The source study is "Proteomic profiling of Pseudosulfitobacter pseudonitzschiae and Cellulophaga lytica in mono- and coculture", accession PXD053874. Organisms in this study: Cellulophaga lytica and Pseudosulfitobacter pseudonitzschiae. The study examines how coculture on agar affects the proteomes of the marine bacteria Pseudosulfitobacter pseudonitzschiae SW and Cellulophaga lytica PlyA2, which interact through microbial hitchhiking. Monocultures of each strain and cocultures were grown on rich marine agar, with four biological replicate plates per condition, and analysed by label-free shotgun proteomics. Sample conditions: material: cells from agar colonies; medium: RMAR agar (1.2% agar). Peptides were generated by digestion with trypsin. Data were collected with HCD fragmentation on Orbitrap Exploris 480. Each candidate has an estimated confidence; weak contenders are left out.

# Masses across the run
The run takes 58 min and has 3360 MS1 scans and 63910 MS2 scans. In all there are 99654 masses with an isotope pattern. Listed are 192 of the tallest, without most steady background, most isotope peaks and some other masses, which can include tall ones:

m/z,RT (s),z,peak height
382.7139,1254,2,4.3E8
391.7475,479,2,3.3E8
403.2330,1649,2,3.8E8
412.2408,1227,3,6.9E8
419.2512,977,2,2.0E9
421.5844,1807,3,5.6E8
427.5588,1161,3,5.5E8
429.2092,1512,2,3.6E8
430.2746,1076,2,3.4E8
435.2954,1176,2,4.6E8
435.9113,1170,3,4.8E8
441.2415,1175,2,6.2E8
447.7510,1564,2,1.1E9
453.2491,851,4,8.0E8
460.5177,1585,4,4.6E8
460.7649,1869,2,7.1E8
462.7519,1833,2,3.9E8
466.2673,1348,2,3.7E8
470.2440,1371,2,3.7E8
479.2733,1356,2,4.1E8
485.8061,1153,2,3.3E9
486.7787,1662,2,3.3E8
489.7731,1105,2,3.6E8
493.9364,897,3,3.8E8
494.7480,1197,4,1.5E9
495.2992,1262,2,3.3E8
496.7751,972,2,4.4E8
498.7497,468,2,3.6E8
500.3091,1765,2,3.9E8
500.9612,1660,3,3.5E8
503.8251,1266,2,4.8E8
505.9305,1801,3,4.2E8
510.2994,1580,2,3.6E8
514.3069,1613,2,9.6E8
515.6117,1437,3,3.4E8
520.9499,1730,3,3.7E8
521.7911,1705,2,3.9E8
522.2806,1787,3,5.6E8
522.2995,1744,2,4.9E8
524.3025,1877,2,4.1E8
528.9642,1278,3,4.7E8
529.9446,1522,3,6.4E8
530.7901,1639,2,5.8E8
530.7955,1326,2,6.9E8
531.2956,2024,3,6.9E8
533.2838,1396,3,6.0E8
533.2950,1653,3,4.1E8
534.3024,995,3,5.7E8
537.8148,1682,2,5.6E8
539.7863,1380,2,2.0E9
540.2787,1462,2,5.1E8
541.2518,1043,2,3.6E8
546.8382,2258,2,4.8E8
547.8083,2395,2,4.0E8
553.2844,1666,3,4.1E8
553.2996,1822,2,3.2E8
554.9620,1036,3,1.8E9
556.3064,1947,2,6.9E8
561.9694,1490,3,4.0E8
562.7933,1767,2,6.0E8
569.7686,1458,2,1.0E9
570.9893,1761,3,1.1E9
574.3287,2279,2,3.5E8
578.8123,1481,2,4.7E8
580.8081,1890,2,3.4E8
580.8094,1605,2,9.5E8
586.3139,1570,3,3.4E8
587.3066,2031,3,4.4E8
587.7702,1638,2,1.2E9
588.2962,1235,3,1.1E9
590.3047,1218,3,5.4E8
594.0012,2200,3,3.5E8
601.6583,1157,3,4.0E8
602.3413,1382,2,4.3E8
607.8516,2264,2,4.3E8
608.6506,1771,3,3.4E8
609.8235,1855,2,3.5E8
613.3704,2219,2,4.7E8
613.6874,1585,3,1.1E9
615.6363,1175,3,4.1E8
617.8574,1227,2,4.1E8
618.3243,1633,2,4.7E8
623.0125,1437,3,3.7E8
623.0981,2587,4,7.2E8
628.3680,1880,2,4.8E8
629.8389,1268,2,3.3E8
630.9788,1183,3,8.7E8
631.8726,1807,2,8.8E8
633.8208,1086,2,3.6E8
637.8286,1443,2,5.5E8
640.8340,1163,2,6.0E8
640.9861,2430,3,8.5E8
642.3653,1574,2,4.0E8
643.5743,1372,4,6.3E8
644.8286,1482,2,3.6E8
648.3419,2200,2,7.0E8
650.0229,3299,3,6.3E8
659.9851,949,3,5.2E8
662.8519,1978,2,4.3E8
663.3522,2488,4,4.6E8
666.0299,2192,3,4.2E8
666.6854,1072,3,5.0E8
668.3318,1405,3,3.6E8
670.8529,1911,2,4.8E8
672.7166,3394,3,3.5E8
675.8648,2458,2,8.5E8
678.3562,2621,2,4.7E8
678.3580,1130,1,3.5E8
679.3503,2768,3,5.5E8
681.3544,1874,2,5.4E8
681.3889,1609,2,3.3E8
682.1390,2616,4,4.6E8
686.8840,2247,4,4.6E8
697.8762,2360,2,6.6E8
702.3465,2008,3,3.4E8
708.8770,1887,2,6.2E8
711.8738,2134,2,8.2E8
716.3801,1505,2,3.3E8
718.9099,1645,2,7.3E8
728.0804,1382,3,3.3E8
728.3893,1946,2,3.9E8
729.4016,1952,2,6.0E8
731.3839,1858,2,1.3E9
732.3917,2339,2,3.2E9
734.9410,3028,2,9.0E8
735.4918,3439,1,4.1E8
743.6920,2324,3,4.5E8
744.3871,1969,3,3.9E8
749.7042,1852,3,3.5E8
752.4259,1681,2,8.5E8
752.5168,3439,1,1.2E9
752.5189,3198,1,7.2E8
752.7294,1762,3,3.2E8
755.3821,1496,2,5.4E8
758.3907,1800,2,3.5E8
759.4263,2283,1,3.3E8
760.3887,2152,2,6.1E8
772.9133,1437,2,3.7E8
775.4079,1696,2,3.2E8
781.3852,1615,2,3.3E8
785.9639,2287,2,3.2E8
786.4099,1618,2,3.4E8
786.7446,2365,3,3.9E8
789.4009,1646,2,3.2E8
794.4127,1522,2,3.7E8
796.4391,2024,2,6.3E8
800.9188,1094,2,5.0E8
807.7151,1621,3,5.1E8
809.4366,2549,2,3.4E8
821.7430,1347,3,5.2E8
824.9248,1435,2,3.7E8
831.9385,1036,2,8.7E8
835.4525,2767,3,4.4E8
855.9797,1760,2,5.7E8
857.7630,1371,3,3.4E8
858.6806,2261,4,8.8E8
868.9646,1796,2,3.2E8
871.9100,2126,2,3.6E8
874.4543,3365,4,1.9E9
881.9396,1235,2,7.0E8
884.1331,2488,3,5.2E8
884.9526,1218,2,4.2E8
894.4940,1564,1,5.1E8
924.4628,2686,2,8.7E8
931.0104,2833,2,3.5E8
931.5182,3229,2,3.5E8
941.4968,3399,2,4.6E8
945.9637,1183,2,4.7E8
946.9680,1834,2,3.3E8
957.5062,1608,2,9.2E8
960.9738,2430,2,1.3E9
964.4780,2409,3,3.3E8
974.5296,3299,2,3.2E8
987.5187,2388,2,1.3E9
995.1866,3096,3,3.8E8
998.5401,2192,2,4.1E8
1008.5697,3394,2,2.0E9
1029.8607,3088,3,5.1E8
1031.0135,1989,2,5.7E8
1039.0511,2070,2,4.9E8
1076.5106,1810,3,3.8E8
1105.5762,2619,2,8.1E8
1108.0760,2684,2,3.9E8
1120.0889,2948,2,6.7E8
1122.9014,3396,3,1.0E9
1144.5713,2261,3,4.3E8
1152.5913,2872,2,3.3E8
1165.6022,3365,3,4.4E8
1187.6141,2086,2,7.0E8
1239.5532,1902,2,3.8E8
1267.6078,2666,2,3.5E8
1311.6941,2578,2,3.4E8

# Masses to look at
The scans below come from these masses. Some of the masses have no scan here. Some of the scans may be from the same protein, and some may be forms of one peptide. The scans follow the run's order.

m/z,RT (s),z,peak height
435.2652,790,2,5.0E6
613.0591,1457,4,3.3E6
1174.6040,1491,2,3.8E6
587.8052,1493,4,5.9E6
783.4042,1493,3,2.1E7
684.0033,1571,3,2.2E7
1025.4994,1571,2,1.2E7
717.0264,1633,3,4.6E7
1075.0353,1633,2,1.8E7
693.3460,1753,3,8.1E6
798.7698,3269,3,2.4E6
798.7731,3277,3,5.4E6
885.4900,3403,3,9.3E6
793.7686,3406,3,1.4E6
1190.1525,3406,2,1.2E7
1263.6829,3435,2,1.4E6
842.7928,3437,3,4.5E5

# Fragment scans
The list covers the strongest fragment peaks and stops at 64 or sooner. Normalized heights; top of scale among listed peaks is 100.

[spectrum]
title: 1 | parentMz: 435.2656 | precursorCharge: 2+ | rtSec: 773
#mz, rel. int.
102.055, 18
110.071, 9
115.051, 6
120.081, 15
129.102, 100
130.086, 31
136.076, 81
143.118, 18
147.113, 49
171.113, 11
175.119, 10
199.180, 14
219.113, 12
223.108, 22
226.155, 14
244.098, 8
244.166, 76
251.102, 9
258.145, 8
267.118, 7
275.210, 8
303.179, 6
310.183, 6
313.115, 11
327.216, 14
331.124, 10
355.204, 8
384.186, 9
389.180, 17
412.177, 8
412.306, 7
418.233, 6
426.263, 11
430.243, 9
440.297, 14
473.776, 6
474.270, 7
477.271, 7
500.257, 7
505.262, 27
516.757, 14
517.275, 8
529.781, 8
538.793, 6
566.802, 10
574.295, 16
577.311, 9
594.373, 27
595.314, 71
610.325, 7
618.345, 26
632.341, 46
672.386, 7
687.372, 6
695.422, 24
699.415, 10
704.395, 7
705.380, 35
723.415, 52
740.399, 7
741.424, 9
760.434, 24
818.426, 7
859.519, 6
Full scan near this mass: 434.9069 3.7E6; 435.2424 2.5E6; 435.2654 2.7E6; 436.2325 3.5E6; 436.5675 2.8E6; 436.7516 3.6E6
Assigned peaks:
  147.113 y1
  699.415 y6
  171.113 b2
  327.216 b3
  440.297 b4
  594.373 b6
  723.415 b7
  129.102 y1-H2O
  130.086 y1-NH3
  258.145 y2-H2O
  143.118 a2
  412.306 a4
  695.422 a7
  426.263 p-H2O++
  102.055 E immonium
Best hit: AVRIPGEK (firm)
From: Transcription termination/antitermination protein NusA (nusA, F0RCH8)

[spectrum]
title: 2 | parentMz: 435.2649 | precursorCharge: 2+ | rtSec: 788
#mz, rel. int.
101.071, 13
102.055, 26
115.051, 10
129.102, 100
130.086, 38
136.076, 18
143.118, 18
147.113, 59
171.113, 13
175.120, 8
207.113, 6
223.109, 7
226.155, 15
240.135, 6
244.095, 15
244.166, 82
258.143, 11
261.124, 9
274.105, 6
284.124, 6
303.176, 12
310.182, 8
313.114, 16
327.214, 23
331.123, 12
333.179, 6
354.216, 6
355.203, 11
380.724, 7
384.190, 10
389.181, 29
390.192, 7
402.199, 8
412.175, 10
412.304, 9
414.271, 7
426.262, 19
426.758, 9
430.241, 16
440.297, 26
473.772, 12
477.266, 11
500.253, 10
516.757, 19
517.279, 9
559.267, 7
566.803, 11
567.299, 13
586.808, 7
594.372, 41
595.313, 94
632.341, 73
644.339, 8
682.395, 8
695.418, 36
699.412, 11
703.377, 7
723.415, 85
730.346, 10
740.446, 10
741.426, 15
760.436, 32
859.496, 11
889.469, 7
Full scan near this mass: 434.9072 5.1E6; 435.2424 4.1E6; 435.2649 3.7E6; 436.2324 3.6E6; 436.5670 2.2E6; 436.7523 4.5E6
Same precursor as scan 1 and at about the same time. The peaks in common include that scan's b2, b3, b4, b6, b7, y1 and y6.
Assigned peaks:
  147.113 y1
  333.179 y3
  699.412 y6
  171.113 b2
  327.214 b3
  440.297 b4
  594.372 b6
  723.415 b7
  129.102 y1-H2O
  130.086 y1-NH3
  258.143 y2-H2O
  682.395 y6-NH3
  143.118 a2
  412.304 a4
  695.418 a7
  426.262 p-H2O++
  284.124 internal PGE
  102.055 E immonium
Best hit: AVRIPGEK (firm)
From: Transcription termination/antitermination protein NusA (nusA, F0RCH8)

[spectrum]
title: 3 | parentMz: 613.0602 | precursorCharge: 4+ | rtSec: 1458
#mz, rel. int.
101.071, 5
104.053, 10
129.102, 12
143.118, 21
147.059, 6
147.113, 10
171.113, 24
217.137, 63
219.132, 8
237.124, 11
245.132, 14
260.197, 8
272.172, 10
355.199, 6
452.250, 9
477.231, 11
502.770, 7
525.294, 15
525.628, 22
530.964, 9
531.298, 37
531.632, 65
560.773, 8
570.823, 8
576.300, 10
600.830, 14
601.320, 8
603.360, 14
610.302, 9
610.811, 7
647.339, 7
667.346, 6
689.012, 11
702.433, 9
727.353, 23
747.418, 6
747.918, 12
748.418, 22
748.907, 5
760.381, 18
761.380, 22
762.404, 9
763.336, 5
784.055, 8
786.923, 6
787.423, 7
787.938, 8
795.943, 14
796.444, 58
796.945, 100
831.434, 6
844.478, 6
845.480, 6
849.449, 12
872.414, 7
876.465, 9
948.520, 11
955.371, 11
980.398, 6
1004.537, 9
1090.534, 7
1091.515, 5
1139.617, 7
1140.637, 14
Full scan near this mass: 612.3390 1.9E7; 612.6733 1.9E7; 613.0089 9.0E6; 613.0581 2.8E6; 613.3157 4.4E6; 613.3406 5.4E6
Assigned peaks:
  603.360 y6
  702.433 y7
  876.465 y8
  1004.537 y10
  502.770 y10++
  600.830 y12++
  689.012 y19+++
  1090.534 y20++
  727.353 y20+++
  760.381 y21+++
  784.055 y22+++
  171.113 b2
  143.118 a2
Best hit: VAVDSYDDRIDPVGAC[+71.0371]VGVKGSR (good)
From: Transcription termination/antitermination protein NusA (nusA, F0RCH8)
Probable co-eluting peptide: TYVRLESVQNAVDQSK (3+, m/z 612.99): y1 147.113, y4 477.231, y5 576.300, y6 647.339, y7 761.380, b7 849.449, b8 948.520

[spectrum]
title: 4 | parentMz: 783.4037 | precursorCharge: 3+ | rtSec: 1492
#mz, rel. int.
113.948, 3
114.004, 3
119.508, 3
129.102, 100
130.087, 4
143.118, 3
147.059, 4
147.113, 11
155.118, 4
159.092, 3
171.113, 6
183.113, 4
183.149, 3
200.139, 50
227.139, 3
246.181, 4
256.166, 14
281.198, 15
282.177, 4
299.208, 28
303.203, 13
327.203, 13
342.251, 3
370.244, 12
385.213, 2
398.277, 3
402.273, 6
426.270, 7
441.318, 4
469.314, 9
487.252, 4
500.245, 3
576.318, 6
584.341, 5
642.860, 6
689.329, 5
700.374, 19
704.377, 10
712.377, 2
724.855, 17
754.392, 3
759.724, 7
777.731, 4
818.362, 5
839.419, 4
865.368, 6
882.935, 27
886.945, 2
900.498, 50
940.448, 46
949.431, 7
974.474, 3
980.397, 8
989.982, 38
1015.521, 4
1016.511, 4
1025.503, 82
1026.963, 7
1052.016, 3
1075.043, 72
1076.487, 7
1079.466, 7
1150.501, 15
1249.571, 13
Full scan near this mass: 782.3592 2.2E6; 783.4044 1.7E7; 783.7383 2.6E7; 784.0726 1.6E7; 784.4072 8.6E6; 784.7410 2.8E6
Assigned peaks:
  147.113 y1
  246.181 y2
  303.203 y3
  402.273 y4
  576.318 y5
  704.377 y7
  900.498 y9
  1015.521 y10
  642.860 y12++
  700.374 y13++
  839.419 y15++
  882.935 y16++
  940.448 y17++
  989.982 y18++
  1025.503 y19++
  1075.043 y20++
  759.724 y21+++
  200.139 b2
  299.208 b3
  370.244 b4
  469.314 b5
  584.341 b6
  724.855 b13++
  886.945 b17++
  1052.016 b20++
  129.102 y1-H2O
  130.087 y1-NH3
  183.113 b2-NH3
  281.198 b3-H2O
  342.251 a4
  441.318 a5
  777.731 p-NH3+++
  143.118 internal VA-CO
  171.113 internal VA
  256.166 internal VGV
  398.277 internal KVAV
  500.245 internal DDRI
Best hit: AKVAVDSYDDRIDPVGAC[+71.0371]VGVK (good)
From: Transcription termination/antitermination protein NusA (nusA, F0RCH8)

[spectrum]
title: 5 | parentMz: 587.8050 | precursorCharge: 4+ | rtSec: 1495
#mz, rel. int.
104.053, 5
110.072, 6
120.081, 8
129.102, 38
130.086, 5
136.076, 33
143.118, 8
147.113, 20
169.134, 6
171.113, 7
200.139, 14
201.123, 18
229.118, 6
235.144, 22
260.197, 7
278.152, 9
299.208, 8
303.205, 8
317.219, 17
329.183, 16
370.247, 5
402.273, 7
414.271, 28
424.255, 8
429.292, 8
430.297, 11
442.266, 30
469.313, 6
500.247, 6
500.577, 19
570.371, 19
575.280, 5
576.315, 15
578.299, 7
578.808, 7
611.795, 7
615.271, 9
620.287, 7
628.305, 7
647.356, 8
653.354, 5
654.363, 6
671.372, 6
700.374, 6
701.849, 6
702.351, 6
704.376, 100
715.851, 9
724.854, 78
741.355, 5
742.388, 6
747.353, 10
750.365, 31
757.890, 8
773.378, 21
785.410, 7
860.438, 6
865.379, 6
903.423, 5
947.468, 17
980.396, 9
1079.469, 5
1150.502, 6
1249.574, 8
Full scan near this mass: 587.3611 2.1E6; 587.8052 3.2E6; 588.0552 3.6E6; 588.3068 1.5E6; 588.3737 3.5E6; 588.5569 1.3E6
The same neutral mass as scan 4, at another charge and at about the same time. Recurring here: scan 4's b5, b13++, y1, y3, y4, y5, y7 and y13++.
Assigned peaks:
  147.113 y1
  303.205 y3
  402.273 y4
  576.315 y5
  647.356 y6
  704.376 y7
  700.374 y13++
  757.890 y14++
  200.139 b2
  299.208 b3
  370.247 b4
  469.313 b5
  671.372 b7
  724.854 b13++
  773.378 b14++
  129.102 y1-H2O
  130.086 y1-NH3
  715.851 b13-H2O++
  143.118 internal VA-CO
  171.113 internal VA
  201.123 internal ID-CO
  229.118 internal ID
  500.247 internal DDRI
  136.076 Y immonium
Best hit: AKVAVDSYDDRIDPVGAC[+71.0371]VGVK (good)
From: Transcription termination/antitermination protein NusA (nusA, F0RCH8)

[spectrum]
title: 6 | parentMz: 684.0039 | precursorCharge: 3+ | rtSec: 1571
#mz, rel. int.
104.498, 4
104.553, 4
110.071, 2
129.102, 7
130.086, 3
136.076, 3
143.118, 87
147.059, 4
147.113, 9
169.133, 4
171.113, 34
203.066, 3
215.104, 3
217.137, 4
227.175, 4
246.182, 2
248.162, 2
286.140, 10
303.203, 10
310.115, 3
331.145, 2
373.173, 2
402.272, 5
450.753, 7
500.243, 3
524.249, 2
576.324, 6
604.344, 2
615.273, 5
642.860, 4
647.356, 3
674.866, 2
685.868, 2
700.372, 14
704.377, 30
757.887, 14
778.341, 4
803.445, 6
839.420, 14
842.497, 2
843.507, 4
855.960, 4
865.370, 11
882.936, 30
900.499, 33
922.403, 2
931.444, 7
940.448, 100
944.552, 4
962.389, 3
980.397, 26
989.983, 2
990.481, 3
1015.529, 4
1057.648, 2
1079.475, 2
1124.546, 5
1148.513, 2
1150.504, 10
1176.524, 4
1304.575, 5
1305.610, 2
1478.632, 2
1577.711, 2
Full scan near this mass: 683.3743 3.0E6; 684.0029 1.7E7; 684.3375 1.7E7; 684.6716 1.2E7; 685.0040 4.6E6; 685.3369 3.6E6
Against scan 4, this peptide measures about 298.20 Da lighter. Shared peaks include that scan's y9, y10, y12++, y13++, y15++, y16++, y17++ and y18++. Shifted by that mass: scan 4's b5 to 171.113 (b2 here), b6 to 286.140 (b3 here).
Assigned peaks:
  147.113 y1
  246.182 y2
  303.203 y3
  402.272 y4
  576.324 y5
  647.356 y6
  704.377 y7
  803.445 y8
  900.499 y9
  450.753 y9++
  1015.529 y10
  642.860 y12++
  700.372 y13++
  757.887 y14++
  839.420 y15++
  882.936 y16++
  940.448 y17++
  989.983 y18++
  171.113 b2
  286.140 b3
  373.173 b4
  1150.504 b10
  129.102 y1-H2O
  130.086 y1-NH3
  931.444 y17-H2O++
  615.273 b11-H2O++
  143.118 a2
  203.066 internal DS
  215.104 internal VD
  331.145 internal C[+71.0371]VG
  136.076 Y immonium
  990.481 y18++ iso1
Best hit: AVDSYDDRIDPVGAC[+71.0371]VGVK (good)
From: Transcription termination/antitermination protein NusA (nusA, F0RCH8)

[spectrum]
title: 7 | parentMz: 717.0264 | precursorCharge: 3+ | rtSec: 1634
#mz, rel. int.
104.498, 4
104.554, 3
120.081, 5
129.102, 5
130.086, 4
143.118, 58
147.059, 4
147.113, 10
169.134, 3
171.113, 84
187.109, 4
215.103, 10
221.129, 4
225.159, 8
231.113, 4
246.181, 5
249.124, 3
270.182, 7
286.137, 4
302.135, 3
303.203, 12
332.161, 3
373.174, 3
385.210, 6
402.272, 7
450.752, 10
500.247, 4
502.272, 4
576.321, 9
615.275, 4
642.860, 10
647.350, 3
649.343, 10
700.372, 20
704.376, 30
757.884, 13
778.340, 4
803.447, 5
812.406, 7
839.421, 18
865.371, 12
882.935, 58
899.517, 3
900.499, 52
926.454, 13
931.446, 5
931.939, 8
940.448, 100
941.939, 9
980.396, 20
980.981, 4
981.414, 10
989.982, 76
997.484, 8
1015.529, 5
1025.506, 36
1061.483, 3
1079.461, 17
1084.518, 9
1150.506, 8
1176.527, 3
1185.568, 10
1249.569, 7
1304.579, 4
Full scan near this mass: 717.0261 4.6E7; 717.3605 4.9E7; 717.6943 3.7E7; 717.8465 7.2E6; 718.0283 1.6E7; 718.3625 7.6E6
Relative to scan 6, the neutral mass is about 99.07 Da heavier. Shared peaks include that scan's y10, y12++, y13++, y14++, y15++, y16++, y17++ and y18++. Shifted by that mass: that scan's b2 to 270.182 (b3 here), b3 to 385.210 (b4 here), b10 to 1249.569 (b11 here).
Assigned peaks:
  147.113 y1
  246.181 y2
  303.203 y3
  402.272 y4
  576.321 y5
  647.350 y6
  704.376 y7
  803.447 y8
  900.499 y9
  450.752 y9++
  1015.529 y10
  642.860 y12++
  700.372 y13++
  757.884 y14++
  839.421 y15++
  882.935 y16++
  940.448 y17++
  989.982 y18++
  1025.506 y19++
  171.113 b2
  270.182 b3
  385.210 b4
  1249.569 b11
  129.102 y1-H2O
  130.086 y1-NH3
  931.446 y17-H2O++
  931.939 y17-NH3++
  980.981 y18-H2O++
  143.118 a2
  187.109 internal VD-CO
  215.103 internal VD
  302.135 internal VDS
  373.174 internal AVDS
  500.247 internal DDRI
Best hit: VAVDSYDDRIDPVGAC[+71.0371]VGVK (good)
From: Transcription termination/antitermination protein NusA (nusA, F0RCH8)

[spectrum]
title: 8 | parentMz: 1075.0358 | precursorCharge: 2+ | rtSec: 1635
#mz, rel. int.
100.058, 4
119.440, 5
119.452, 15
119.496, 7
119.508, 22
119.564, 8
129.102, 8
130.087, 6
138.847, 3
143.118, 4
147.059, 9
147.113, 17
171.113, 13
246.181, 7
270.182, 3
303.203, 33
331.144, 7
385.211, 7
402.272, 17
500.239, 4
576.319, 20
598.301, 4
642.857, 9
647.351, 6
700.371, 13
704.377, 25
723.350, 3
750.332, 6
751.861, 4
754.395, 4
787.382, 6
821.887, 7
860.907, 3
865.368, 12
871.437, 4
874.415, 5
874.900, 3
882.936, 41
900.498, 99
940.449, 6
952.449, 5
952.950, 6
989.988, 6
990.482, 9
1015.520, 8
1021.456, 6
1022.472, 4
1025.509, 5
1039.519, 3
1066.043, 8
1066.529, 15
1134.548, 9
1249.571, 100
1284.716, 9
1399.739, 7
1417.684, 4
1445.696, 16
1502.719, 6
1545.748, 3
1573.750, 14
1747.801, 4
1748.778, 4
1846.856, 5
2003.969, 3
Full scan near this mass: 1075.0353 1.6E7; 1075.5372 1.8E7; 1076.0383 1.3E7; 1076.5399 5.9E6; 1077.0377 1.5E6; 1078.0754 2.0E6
Same neutral mass as scan 7, at another charge and at about the same time. Recurring here: scan 7's y9, y10, y12++, y13++, y16++, y17++, y18++ and y19++.
Assigned peaks:
  147.113 y1
  246.181 y2
  303.203 y3
  402.272 y4
  576.319 y5
  647.351 y6
  704.377 y7
  900.498 y9
  1015.520 y10
  1284.716 y12
  642.857 y12++
  1399.739 y13
  700.371 y13++
  882.936 y16++
  940.449 y17++
  989.988 y18++
  1025.509 y19++
  171.113 b2
  270.182 b3
  385.211 b4
  750.332 b7
  1021.456 b9
  1134.548 b10
  1249.571 b11
  1445.696 b13
  723.350 b13++
  1502.719 b14
  751.861 b14++
  1573.750 b15
  787.382 b15++
  1747.801 b16
  1846.856 b17
  952.449 b18++
  129.102 y1-H2O
  130.087 y1-NH3
  143.118 a2
  1545.748 a15
  1066.529 p-NH3++
  331.144 internal C[+71.0371]VG
  598.301 internal PVGAC[+71.0371]V
  952.950 b18++ iso1
  990.482 y18++ iso1
Best hit: VAVDSYDDRIDPVGAC[+71.0371]VGVK (good)
From: Transcription termination/antitermination protein NusA (nusA, F0RCH8)

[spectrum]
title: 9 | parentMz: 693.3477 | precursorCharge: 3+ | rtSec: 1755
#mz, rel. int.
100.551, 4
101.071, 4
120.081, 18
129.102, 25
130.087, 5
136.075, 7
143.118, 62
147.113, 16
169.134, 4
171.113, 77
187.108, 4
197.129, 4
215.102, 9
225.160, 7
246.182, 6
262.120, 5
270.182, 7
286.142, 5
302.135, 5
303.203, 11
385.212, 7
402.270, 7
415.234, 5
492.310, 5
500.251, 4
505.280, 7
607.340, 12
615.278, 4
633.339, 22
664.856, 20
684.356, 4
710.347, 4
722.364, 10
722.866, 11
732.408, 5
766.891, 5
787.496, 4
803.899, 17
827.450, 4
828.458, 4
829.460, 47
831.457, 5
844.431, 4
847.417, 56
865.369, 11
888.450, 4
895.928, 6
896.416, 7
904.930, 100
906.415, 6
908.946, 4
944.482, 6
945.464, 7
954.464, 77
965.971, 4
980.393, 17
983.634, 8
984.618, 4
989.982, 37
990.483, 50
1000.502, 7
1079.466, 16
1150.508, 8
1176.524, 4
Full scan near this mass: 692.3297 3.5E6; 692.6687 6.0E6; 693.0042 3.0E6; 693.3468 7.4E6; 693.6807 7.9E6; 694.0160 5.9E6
Relative to scan 8, the neutral mass is about 71.04 Da lighter. The peaks in common include that scan's b2, b3, b4, y1, y2, y3 and y4. Shifted by that mass, divided by the ion's charge: scan 8's y5 to 505.280, y7 to 633.339, y9 to 829.460, y10 to 944.482, y12++ to 607.340.
Assigned peaks:
  147.113 y1
  246.182 y2
  303.203 y3
  402.270 y4
  505.280 y5
  633.339 y7
  732.408 y8
  829.460 y9
  415.234 y9++
  944.482 y10
  607.340 y12++
  664.856 y13++
  722.364 y14++
  803.899 y15++
  847.417 y16++
  904.930 y17++
  954.464 y18++
  989.982 y19++
  171.113 b2
  270.182 b3
  385.212 b4
  129.102 y1-H2O
  130.087 y1-NH3
  895.928 y17-H2O++
  896.416 y17-NH3++
  945.464 y18-H2O++
  143.118 a2
  169.134 internal PV-CO
  187.108 internal VD-CO
  197.129 internal PV
  215.102 internal VD
  286.142 internal AVD
  302.135 internal VDS
  136.075 Y immonium
  722.866 y14++ iso1
  990.483 y19++ iso1
Best hit: VAVDSYDDRIDPVGACVGVK (good)
From: Transcription termination/antitermination protein NusA (nusA, F0RCH8)

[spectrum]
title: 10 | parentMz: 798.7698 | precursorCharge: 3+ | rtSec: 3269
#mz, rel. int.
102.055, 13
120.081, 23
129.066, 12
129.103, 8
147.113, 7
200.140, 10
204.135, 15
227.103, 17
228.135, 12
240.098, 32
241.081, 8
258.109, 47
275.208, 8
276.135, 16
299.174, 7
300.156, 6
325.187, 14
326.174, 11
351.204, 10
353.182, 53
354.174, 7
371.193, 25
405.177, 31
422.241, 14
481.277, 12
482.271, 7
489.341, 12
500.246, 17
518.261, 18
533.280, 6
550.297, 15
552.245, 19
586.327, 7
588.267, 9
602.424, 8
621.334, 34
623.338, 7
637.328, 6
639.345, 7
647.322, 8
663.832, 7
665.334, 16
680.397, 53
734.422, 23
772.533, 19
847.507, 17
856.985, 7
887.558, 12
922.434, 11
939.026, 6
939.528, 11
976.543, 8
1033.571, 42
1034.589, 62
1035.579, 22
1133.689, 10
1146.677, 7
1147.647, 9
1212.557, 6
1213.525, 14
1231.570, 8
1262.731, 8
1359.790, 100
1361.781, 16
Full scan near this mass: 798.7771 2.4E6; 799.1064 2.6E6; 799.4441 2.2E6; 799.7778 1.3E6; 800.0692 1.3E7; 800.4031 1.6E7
Assigned peaks:
  147.113 y1
  275.208 y2
  489.341 y4
  602.424 y5
  772.533 y7
  887.558 y8
  1133.689 y10
  1262.731 y11
  1359.790 y12
  680.397 y12++
  939.026 y16++
  258.109 b2
  371.193 b3
  518.261 b4
  665.334 b5
  922.434 b7
  129.103 y1-H2O
  856.985 y15-NH3++
  240.098 b2-H2O
  241.081 b2-NH3
  353.182 b3-H2O
  500.246 b4-H2O
  647.322 b5-H2O
  102.055 a1
  227.103 internal PE
  276.135 internal FQ
  326.174 internal PEV
  405.177 internal FQE
  552.245 internal FFQE
  588.267 internal PEVFD
  120.081 F immonium
  939.528 y16++ iso1
Best hit: EQLFFQEIPEVFDGLITIKK (firm)
From: Transcription termination/antitermination protein NusA (nusA, F0RCH8)

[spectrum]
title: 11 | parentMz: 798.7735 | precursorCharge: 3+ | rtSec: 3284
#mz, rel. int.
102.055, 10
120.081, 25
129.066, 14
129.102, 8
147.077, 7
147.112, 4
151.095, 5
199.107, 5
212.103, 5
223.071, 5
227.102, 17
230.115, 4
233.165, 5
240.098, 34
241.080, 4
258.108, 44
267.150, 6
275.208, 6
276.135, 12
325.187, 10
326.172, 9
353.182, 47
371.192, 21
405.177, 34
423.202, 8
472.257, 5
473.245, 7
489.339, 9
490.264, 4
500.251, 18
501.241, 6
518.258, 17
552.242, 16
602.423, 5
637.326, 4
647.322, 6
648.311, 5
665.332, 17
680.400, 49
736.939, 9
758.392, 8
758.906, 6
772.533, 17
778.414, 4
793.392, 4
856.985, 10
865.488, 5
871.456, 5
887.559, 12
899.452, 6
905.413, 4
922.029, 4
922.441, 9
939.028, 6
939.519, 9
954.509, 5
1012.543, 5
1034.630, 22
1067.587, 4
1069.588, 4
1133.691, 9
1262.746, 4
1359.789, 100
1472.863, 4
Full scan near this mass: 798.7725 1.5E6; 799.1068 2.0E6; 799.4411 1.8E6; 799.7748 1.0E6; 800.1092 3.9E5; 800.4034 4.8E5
Same precursor as scan 10 and at about the same time. Recurring here: that scan's y5, y7, y8, y10, y11, y12, y12++ and y16++.
Assigned peaks:
  147.112 y1
  275.208 y2
  489.339 y4
  602.423 y5
  772.533 y7
  887.559 y8
  1034.630 y9
  1133.691 y10
  1262.746 y11
  1359.789 y12
  680.400 y12++
  1472.863 y13
  736.939 y13++
  865.488 y15++
  939.028 y16++
  1012.543 y17++
  258.108 b2
  371.192 b3
  518.258 b4
  665.332 b5
  793.392 b6
  922.441 b7
  129.102 y1-H2O
  856.985 y15-NH3++
  240.098 b2-H2O
  241.080 b2-NH3
  353.182 b3-H2O
  500.251 b4-H2O
  501.241 b4-NH3
  647.322 b5-H2O
  648.311 b5-NH3
  905.413 b7-NH3
  102.055 a1
  230.115 a2
  490.264 a4
  199.107 internal PE-CO
  227.102 internal PE
  276.135 internal FQ
  326.172 internal PEV
  405.177 internal FQE
  423.202 internal FFQ
  552.242 internal FFQE
  120.081 F immonium
Best hit: EQLFFQEIPEVFDGLITIKK (firm)
From: Transcription termination/antitermination protein NusA (nusA, F0RCH8)

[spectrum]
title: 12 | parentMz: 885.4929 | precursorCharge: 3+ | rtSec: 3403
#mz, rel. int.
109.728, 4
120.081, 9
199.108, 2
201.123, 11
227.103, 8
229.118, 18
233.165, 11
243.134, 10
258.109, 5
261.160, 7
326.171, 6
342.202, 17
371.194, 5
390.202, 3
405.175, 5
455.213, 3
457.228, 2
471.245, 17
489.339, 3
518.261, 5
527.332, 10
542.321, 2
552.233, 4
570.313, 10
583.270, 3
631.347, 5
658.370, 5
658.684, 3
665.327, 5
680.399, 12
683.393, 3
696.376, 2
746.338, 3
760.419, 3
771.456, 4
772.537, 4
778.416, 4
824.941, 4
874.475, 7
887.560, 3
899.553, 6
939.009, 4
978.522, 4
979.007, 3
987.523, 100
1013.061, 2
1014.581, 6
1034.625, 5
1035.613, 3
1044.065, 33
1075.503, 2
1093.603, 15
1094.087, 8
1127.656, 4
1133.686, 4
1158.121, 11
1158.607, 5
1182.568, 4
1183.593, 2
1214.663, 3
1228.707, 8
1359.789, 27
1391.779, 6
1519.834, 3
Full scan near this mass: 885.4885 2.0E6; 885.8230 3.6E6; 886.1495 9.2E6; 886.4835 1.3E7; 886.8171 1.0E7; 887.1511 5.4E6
Relative to scan 11, this peptide measures about 260.16 Da heavier. Recurring here: scan 11's y4, y7, y8, y9, y10, y12 and y12++. Shifted by that mass: scan 11's b2 to 518.261 (b4 here), b3 to 631.347 (b5 here), b4 to 778.416 (b6 here).
Assigned peaks:
  489.339 y4
  772.537 y7
  887.560 y8
  1034.625 y9
  1133.686 y10
  1359.789 y12
  680.399 y12++
  261.160 b2
  390.202 b3
  518.261 b4
  631.347 b5
  778.416 b6
  1182.568 b9
  233.165 a2
  326.171 internal PEV
  371.194 internal LEQ
  405.175 internal FQE
  120.081 F immonium
Best hit: FLEQLFFQEIPEVFDGLITIKK (firm)
From: Transcription termination/antitermination protein NusA (nusA, F0RCH8)

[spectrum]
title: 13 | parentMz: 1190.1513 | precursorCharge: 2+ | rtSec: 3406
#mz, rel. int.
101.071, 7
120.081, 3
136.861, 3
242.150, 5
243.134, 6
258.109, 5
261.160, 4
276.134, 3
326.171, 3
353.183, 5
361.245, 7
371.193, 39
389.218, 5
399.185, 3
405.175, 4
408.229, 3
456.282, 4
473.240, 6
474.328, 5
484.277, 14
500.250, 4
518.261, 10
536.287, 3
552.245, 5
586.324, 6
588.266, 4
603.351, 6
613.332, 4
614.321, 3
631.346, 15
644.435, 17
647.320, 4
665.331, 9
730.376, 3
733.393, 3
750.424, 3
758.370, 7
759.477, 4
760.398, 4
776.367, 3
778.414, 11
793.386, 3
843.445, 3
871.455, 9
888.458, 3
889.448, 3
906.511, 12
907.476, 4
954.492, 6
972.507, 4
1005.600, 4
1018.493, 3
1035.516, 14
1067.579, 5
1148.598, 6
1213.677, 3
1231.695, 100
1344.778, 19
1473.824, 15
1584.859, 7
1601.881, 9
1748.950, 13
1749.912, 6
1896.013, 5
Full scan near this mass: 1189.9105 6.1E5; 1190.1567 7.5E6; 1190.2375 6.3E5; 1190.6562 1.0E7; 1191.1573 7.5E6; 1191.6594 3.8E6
Assigned peaks:
  361.245 y3
  474.328 y4
  644.435 y6
  1005.600 y9
  1231.695 y11
  1344.778 y12
  1473.824 y13
  1601.881 y14
  1748.950 y15
  1896.013 y16
  243.134 b2
  371.193 b3
  484.277 b4
  631.346 b5
  778.414 b6
  1035.516 b8
  1148.598 b9
  1213.677 y11-H2O
  1584.859 y14-NH3
  353.183 b3-H2O
  613.332 b5-H2O
  614.321 b5-NH3
  760.398 b6-H2O
  888.458 b7-H2O
  889.448 b7-NH3
  1018.493 b8-NH3
  456.282 a4
  603.351 a5
  750.424 a6
  242.150 internal QL
  258.109 internal EQ
  261.160 internal LF
  276.134 internal FQ
  326.171 internal PEV
  389.218 internal QLF
  405.175 internal FQE
  408.229 internal LFF
  473.240 internal PEVF
  518.261 internal EQLF
  536.287 internal QLFF
  552.245 internal FFQE
  588.266 internal PEVFD
  101.071 Q immonium
  120.081 F immonium
Best hit: LEQLFFQEIPEVFDGLITIK (firm)
From: Transcription termination/antitermination protein NusA (nusA, F0RCH8)

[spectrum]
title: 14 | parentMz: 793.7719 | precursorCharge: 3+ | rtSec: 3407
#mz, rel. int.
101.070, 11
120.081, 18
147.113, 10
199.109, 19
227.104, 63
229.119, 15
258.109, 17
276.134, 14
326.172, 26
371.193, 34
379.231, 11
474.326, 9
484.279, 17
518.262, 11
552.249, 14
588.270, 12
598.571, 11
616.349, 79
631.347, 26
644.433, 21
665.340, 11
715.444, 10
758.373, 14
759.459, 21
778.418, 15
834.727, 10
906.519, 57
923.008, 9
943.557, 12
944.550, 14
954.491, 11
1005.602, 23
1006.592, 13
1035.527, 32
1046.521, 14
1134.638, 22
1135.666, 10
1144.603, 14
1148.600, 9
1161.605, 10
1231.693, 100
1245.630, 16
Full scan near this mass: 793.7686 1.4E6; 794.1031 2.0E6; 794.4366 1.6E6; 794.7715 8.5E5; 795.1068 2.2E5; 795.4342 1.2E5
The same neutral mass as scan 13, in a different charge state and at about the same time. The peaks in common include scan 13's b5, b6, b8, b9, y4, y6, y9 and y11.
Assigned peaks:
  147.113 y1
  474.326 y4
  644.433 y6
  759.459 y7
  906.519 y8
  1005.602 y9
  1134.638 y10
  1231.693 y11
  616.349 y11++
  371.193 b3
  484.279 b4
  631.347 b5
  778.418 b6
  1035.527 b8
  1148.600 b9
  1245.630 b10
  199.109 internal PE-CO
  227.104 internal PE
  229.119 internal EV
  258.109 internal EQ
  276.134 internal FQ
  326.172 internal PEV
  518.262 internal EQLF
  552.249 internal FFQE
  588.270 internal PEVFD
  101.070 Q immonium
  120.081 F immonium
Best hit: LEQLFFQEIPEVFDGLITIK (firm)
From: Transcription termination/antitermination protein NusA (nusA, F0RCH8)

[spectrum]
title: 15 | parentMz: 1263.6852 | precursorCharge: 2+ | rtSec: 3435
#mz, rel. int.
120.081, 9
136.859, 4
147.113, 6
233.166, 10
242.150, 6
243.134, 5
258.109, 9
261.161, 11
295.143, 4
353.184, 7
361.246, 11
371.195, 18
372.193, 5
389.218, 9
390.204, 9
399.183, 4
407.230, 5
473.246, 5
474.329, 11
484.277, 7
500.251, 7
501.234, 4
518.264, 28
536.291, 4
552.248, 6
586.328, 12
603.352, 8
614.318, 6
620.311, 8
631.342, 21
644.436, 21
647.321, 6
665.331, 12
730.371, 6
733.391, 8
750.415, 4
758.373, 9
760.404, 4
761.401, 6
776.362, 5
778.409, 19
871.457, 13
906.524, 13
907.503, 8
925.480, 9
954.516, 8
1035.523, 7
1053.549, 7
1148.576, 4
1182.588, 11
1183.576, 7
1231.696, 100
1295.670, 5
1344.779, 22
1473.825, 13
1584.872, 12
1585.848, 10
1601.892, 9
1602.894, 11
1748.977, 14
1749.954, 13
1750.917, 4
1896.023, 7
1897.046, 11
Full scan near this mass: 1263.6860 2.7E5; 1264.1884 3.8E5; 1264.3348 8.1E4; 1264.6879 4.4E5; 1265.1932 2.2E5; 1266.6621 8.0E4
Compared with scan 12, the neutral mass is about 128.10 Da lighter. Recurring here: scan 12's b2, b3, b4, b5, b6 and b9. Moved by the same mass: that scan's y4 to 361.246 (y3 here), y7 to 644.436 (y6 here), y9 to 906.524 (y8 here), y12 to 1231.696 (y11 here).
Assigned peaks:
  147.113 y1
  361.246 y3
  474.329 y4
  644.436 y6
  906.524 y8
  1231.696 y11
  1344.779 y12
  1473.825 y13
  1601.892 y14
  1896.023 y16
  261.161 b2
  390.204 b3
  518.264 b4
  631.342 b5
  778.409 b6
  925.480 b7
  1053.549 b8
  1182.588 b9
  1295.670 b10
  1584.872 y14-NH3
  372.193 b3-H2O
  500.251 b4-H2O
  501.234 b4-NH3
  614.318 b5-NH3
  760.404 b6-H2O
  1035.523 b8-H2O
  233.166 a2
  603.352 a5
  242.150 internal QL
  243.134 internal LE
  258.109 internal EQ
  295.143 internal FF
  353.184 internal LEQ-H2O
  371.195 internal LEQ
  389.218 internal QLF
  484.277 internal LEQL
  536.291 internal QLFF
  552.248 internal FFQE
  120.081 F immonium
  1602.894 y14 iso1
Best hit: FLEQLFFQEIPEVFDGLITIK (firm)
From: Transcription termination/antitermination protein NusA (nusA, F0RCH8)

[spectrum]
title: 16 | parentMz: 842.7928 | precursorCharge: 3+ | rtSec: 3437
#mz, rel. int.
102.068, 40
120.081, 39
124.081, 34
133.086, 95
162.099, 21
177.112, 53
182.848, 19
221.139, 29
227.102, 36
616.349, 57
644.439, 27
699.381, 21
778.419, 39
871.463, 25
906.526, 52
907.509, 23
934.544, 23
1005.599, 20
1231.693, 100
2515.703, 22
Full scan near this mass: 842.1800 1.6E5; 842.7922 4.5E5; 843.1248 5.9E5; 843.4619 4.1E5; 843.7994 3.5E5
The same neutral mass as scan 15, in a different charge state and at about the same time. Recurring here: scan 15's b6, y6, y8 and y11.
Assigned peaks:
  644.439 y6
  906.526 y8
  1005.599 y9
  1231.693 y11
  616.349 y11++
  778.419 b6
  227.102 internal PE
  120.081 F immonium
Best hit: FLEQLFFQEIPEVFDGLITIK (good)
From: Transcription termination/antitermination protein NusA (nusA, F0RCH8)

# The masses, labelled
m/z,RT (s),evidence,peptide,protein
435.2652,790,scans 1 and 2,AVRIPGEK,nusA
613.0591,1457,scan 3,VAVDSYDDRIDPVGAC[+71.0371]VGVKGSR,nusA
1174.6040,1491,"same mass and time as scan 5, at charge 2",AKVAVDSYDDRIDPVGAC[+71.0371]VGVK,nusA
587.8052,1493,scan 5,AKVAVDSYDDRIDPVGAC[+71.0371]VGVK,nusA
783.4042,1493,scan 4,AKVAVDSYDDRIDPVGAC[+71.0371]VGVK,nusA
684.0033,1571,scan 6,AVDSYDDRIDPVGAC[+71.0371]VGVK,nusA
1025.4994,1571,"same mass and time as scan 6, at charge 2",AVDSYDDRIDPVGAC[+71.0371]VGVK,nusA
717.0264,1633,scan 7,VAVDSYDDRIDPVGAC[+71.0371]VGVK,nusA
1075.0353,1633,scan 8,VAVDSYDDRIDPVGAC[+71.0371]VGVK,nusA
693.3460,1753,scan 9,VAVDSYDDRIDPVGACVGVK,nusA
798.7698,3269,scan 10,EQLFFQEIPEVFDGLITIKK,nusA
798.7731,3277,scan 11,EQLFFQEIPEVFDGLITIKK,nusA
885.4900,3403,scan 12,FLEQLFFQEIPEVFDGLITIKK,nusA
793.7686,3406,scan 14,LEQLFFQEIPEVFDGLITIK,nusA
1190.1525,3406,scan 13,LEQLFFQEIPEVFDGLITIK,nusA
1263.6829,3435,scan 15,FLEQLFFQEIPEVFDGLITIK,nusA
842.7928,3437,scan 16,FLEQLFFQEIPEVFDGLITIK,nusA

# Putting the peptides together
- Scans 1, 2, 3, 4, 5, 6, 7, 8, 9, 10, 11, 12, 13, 14, 15 and 16: 9 peptides of Transcription termination/antitermination protein NusA (nusA, F0RCH8). These scans cover residues 207-261 of its 410 residues.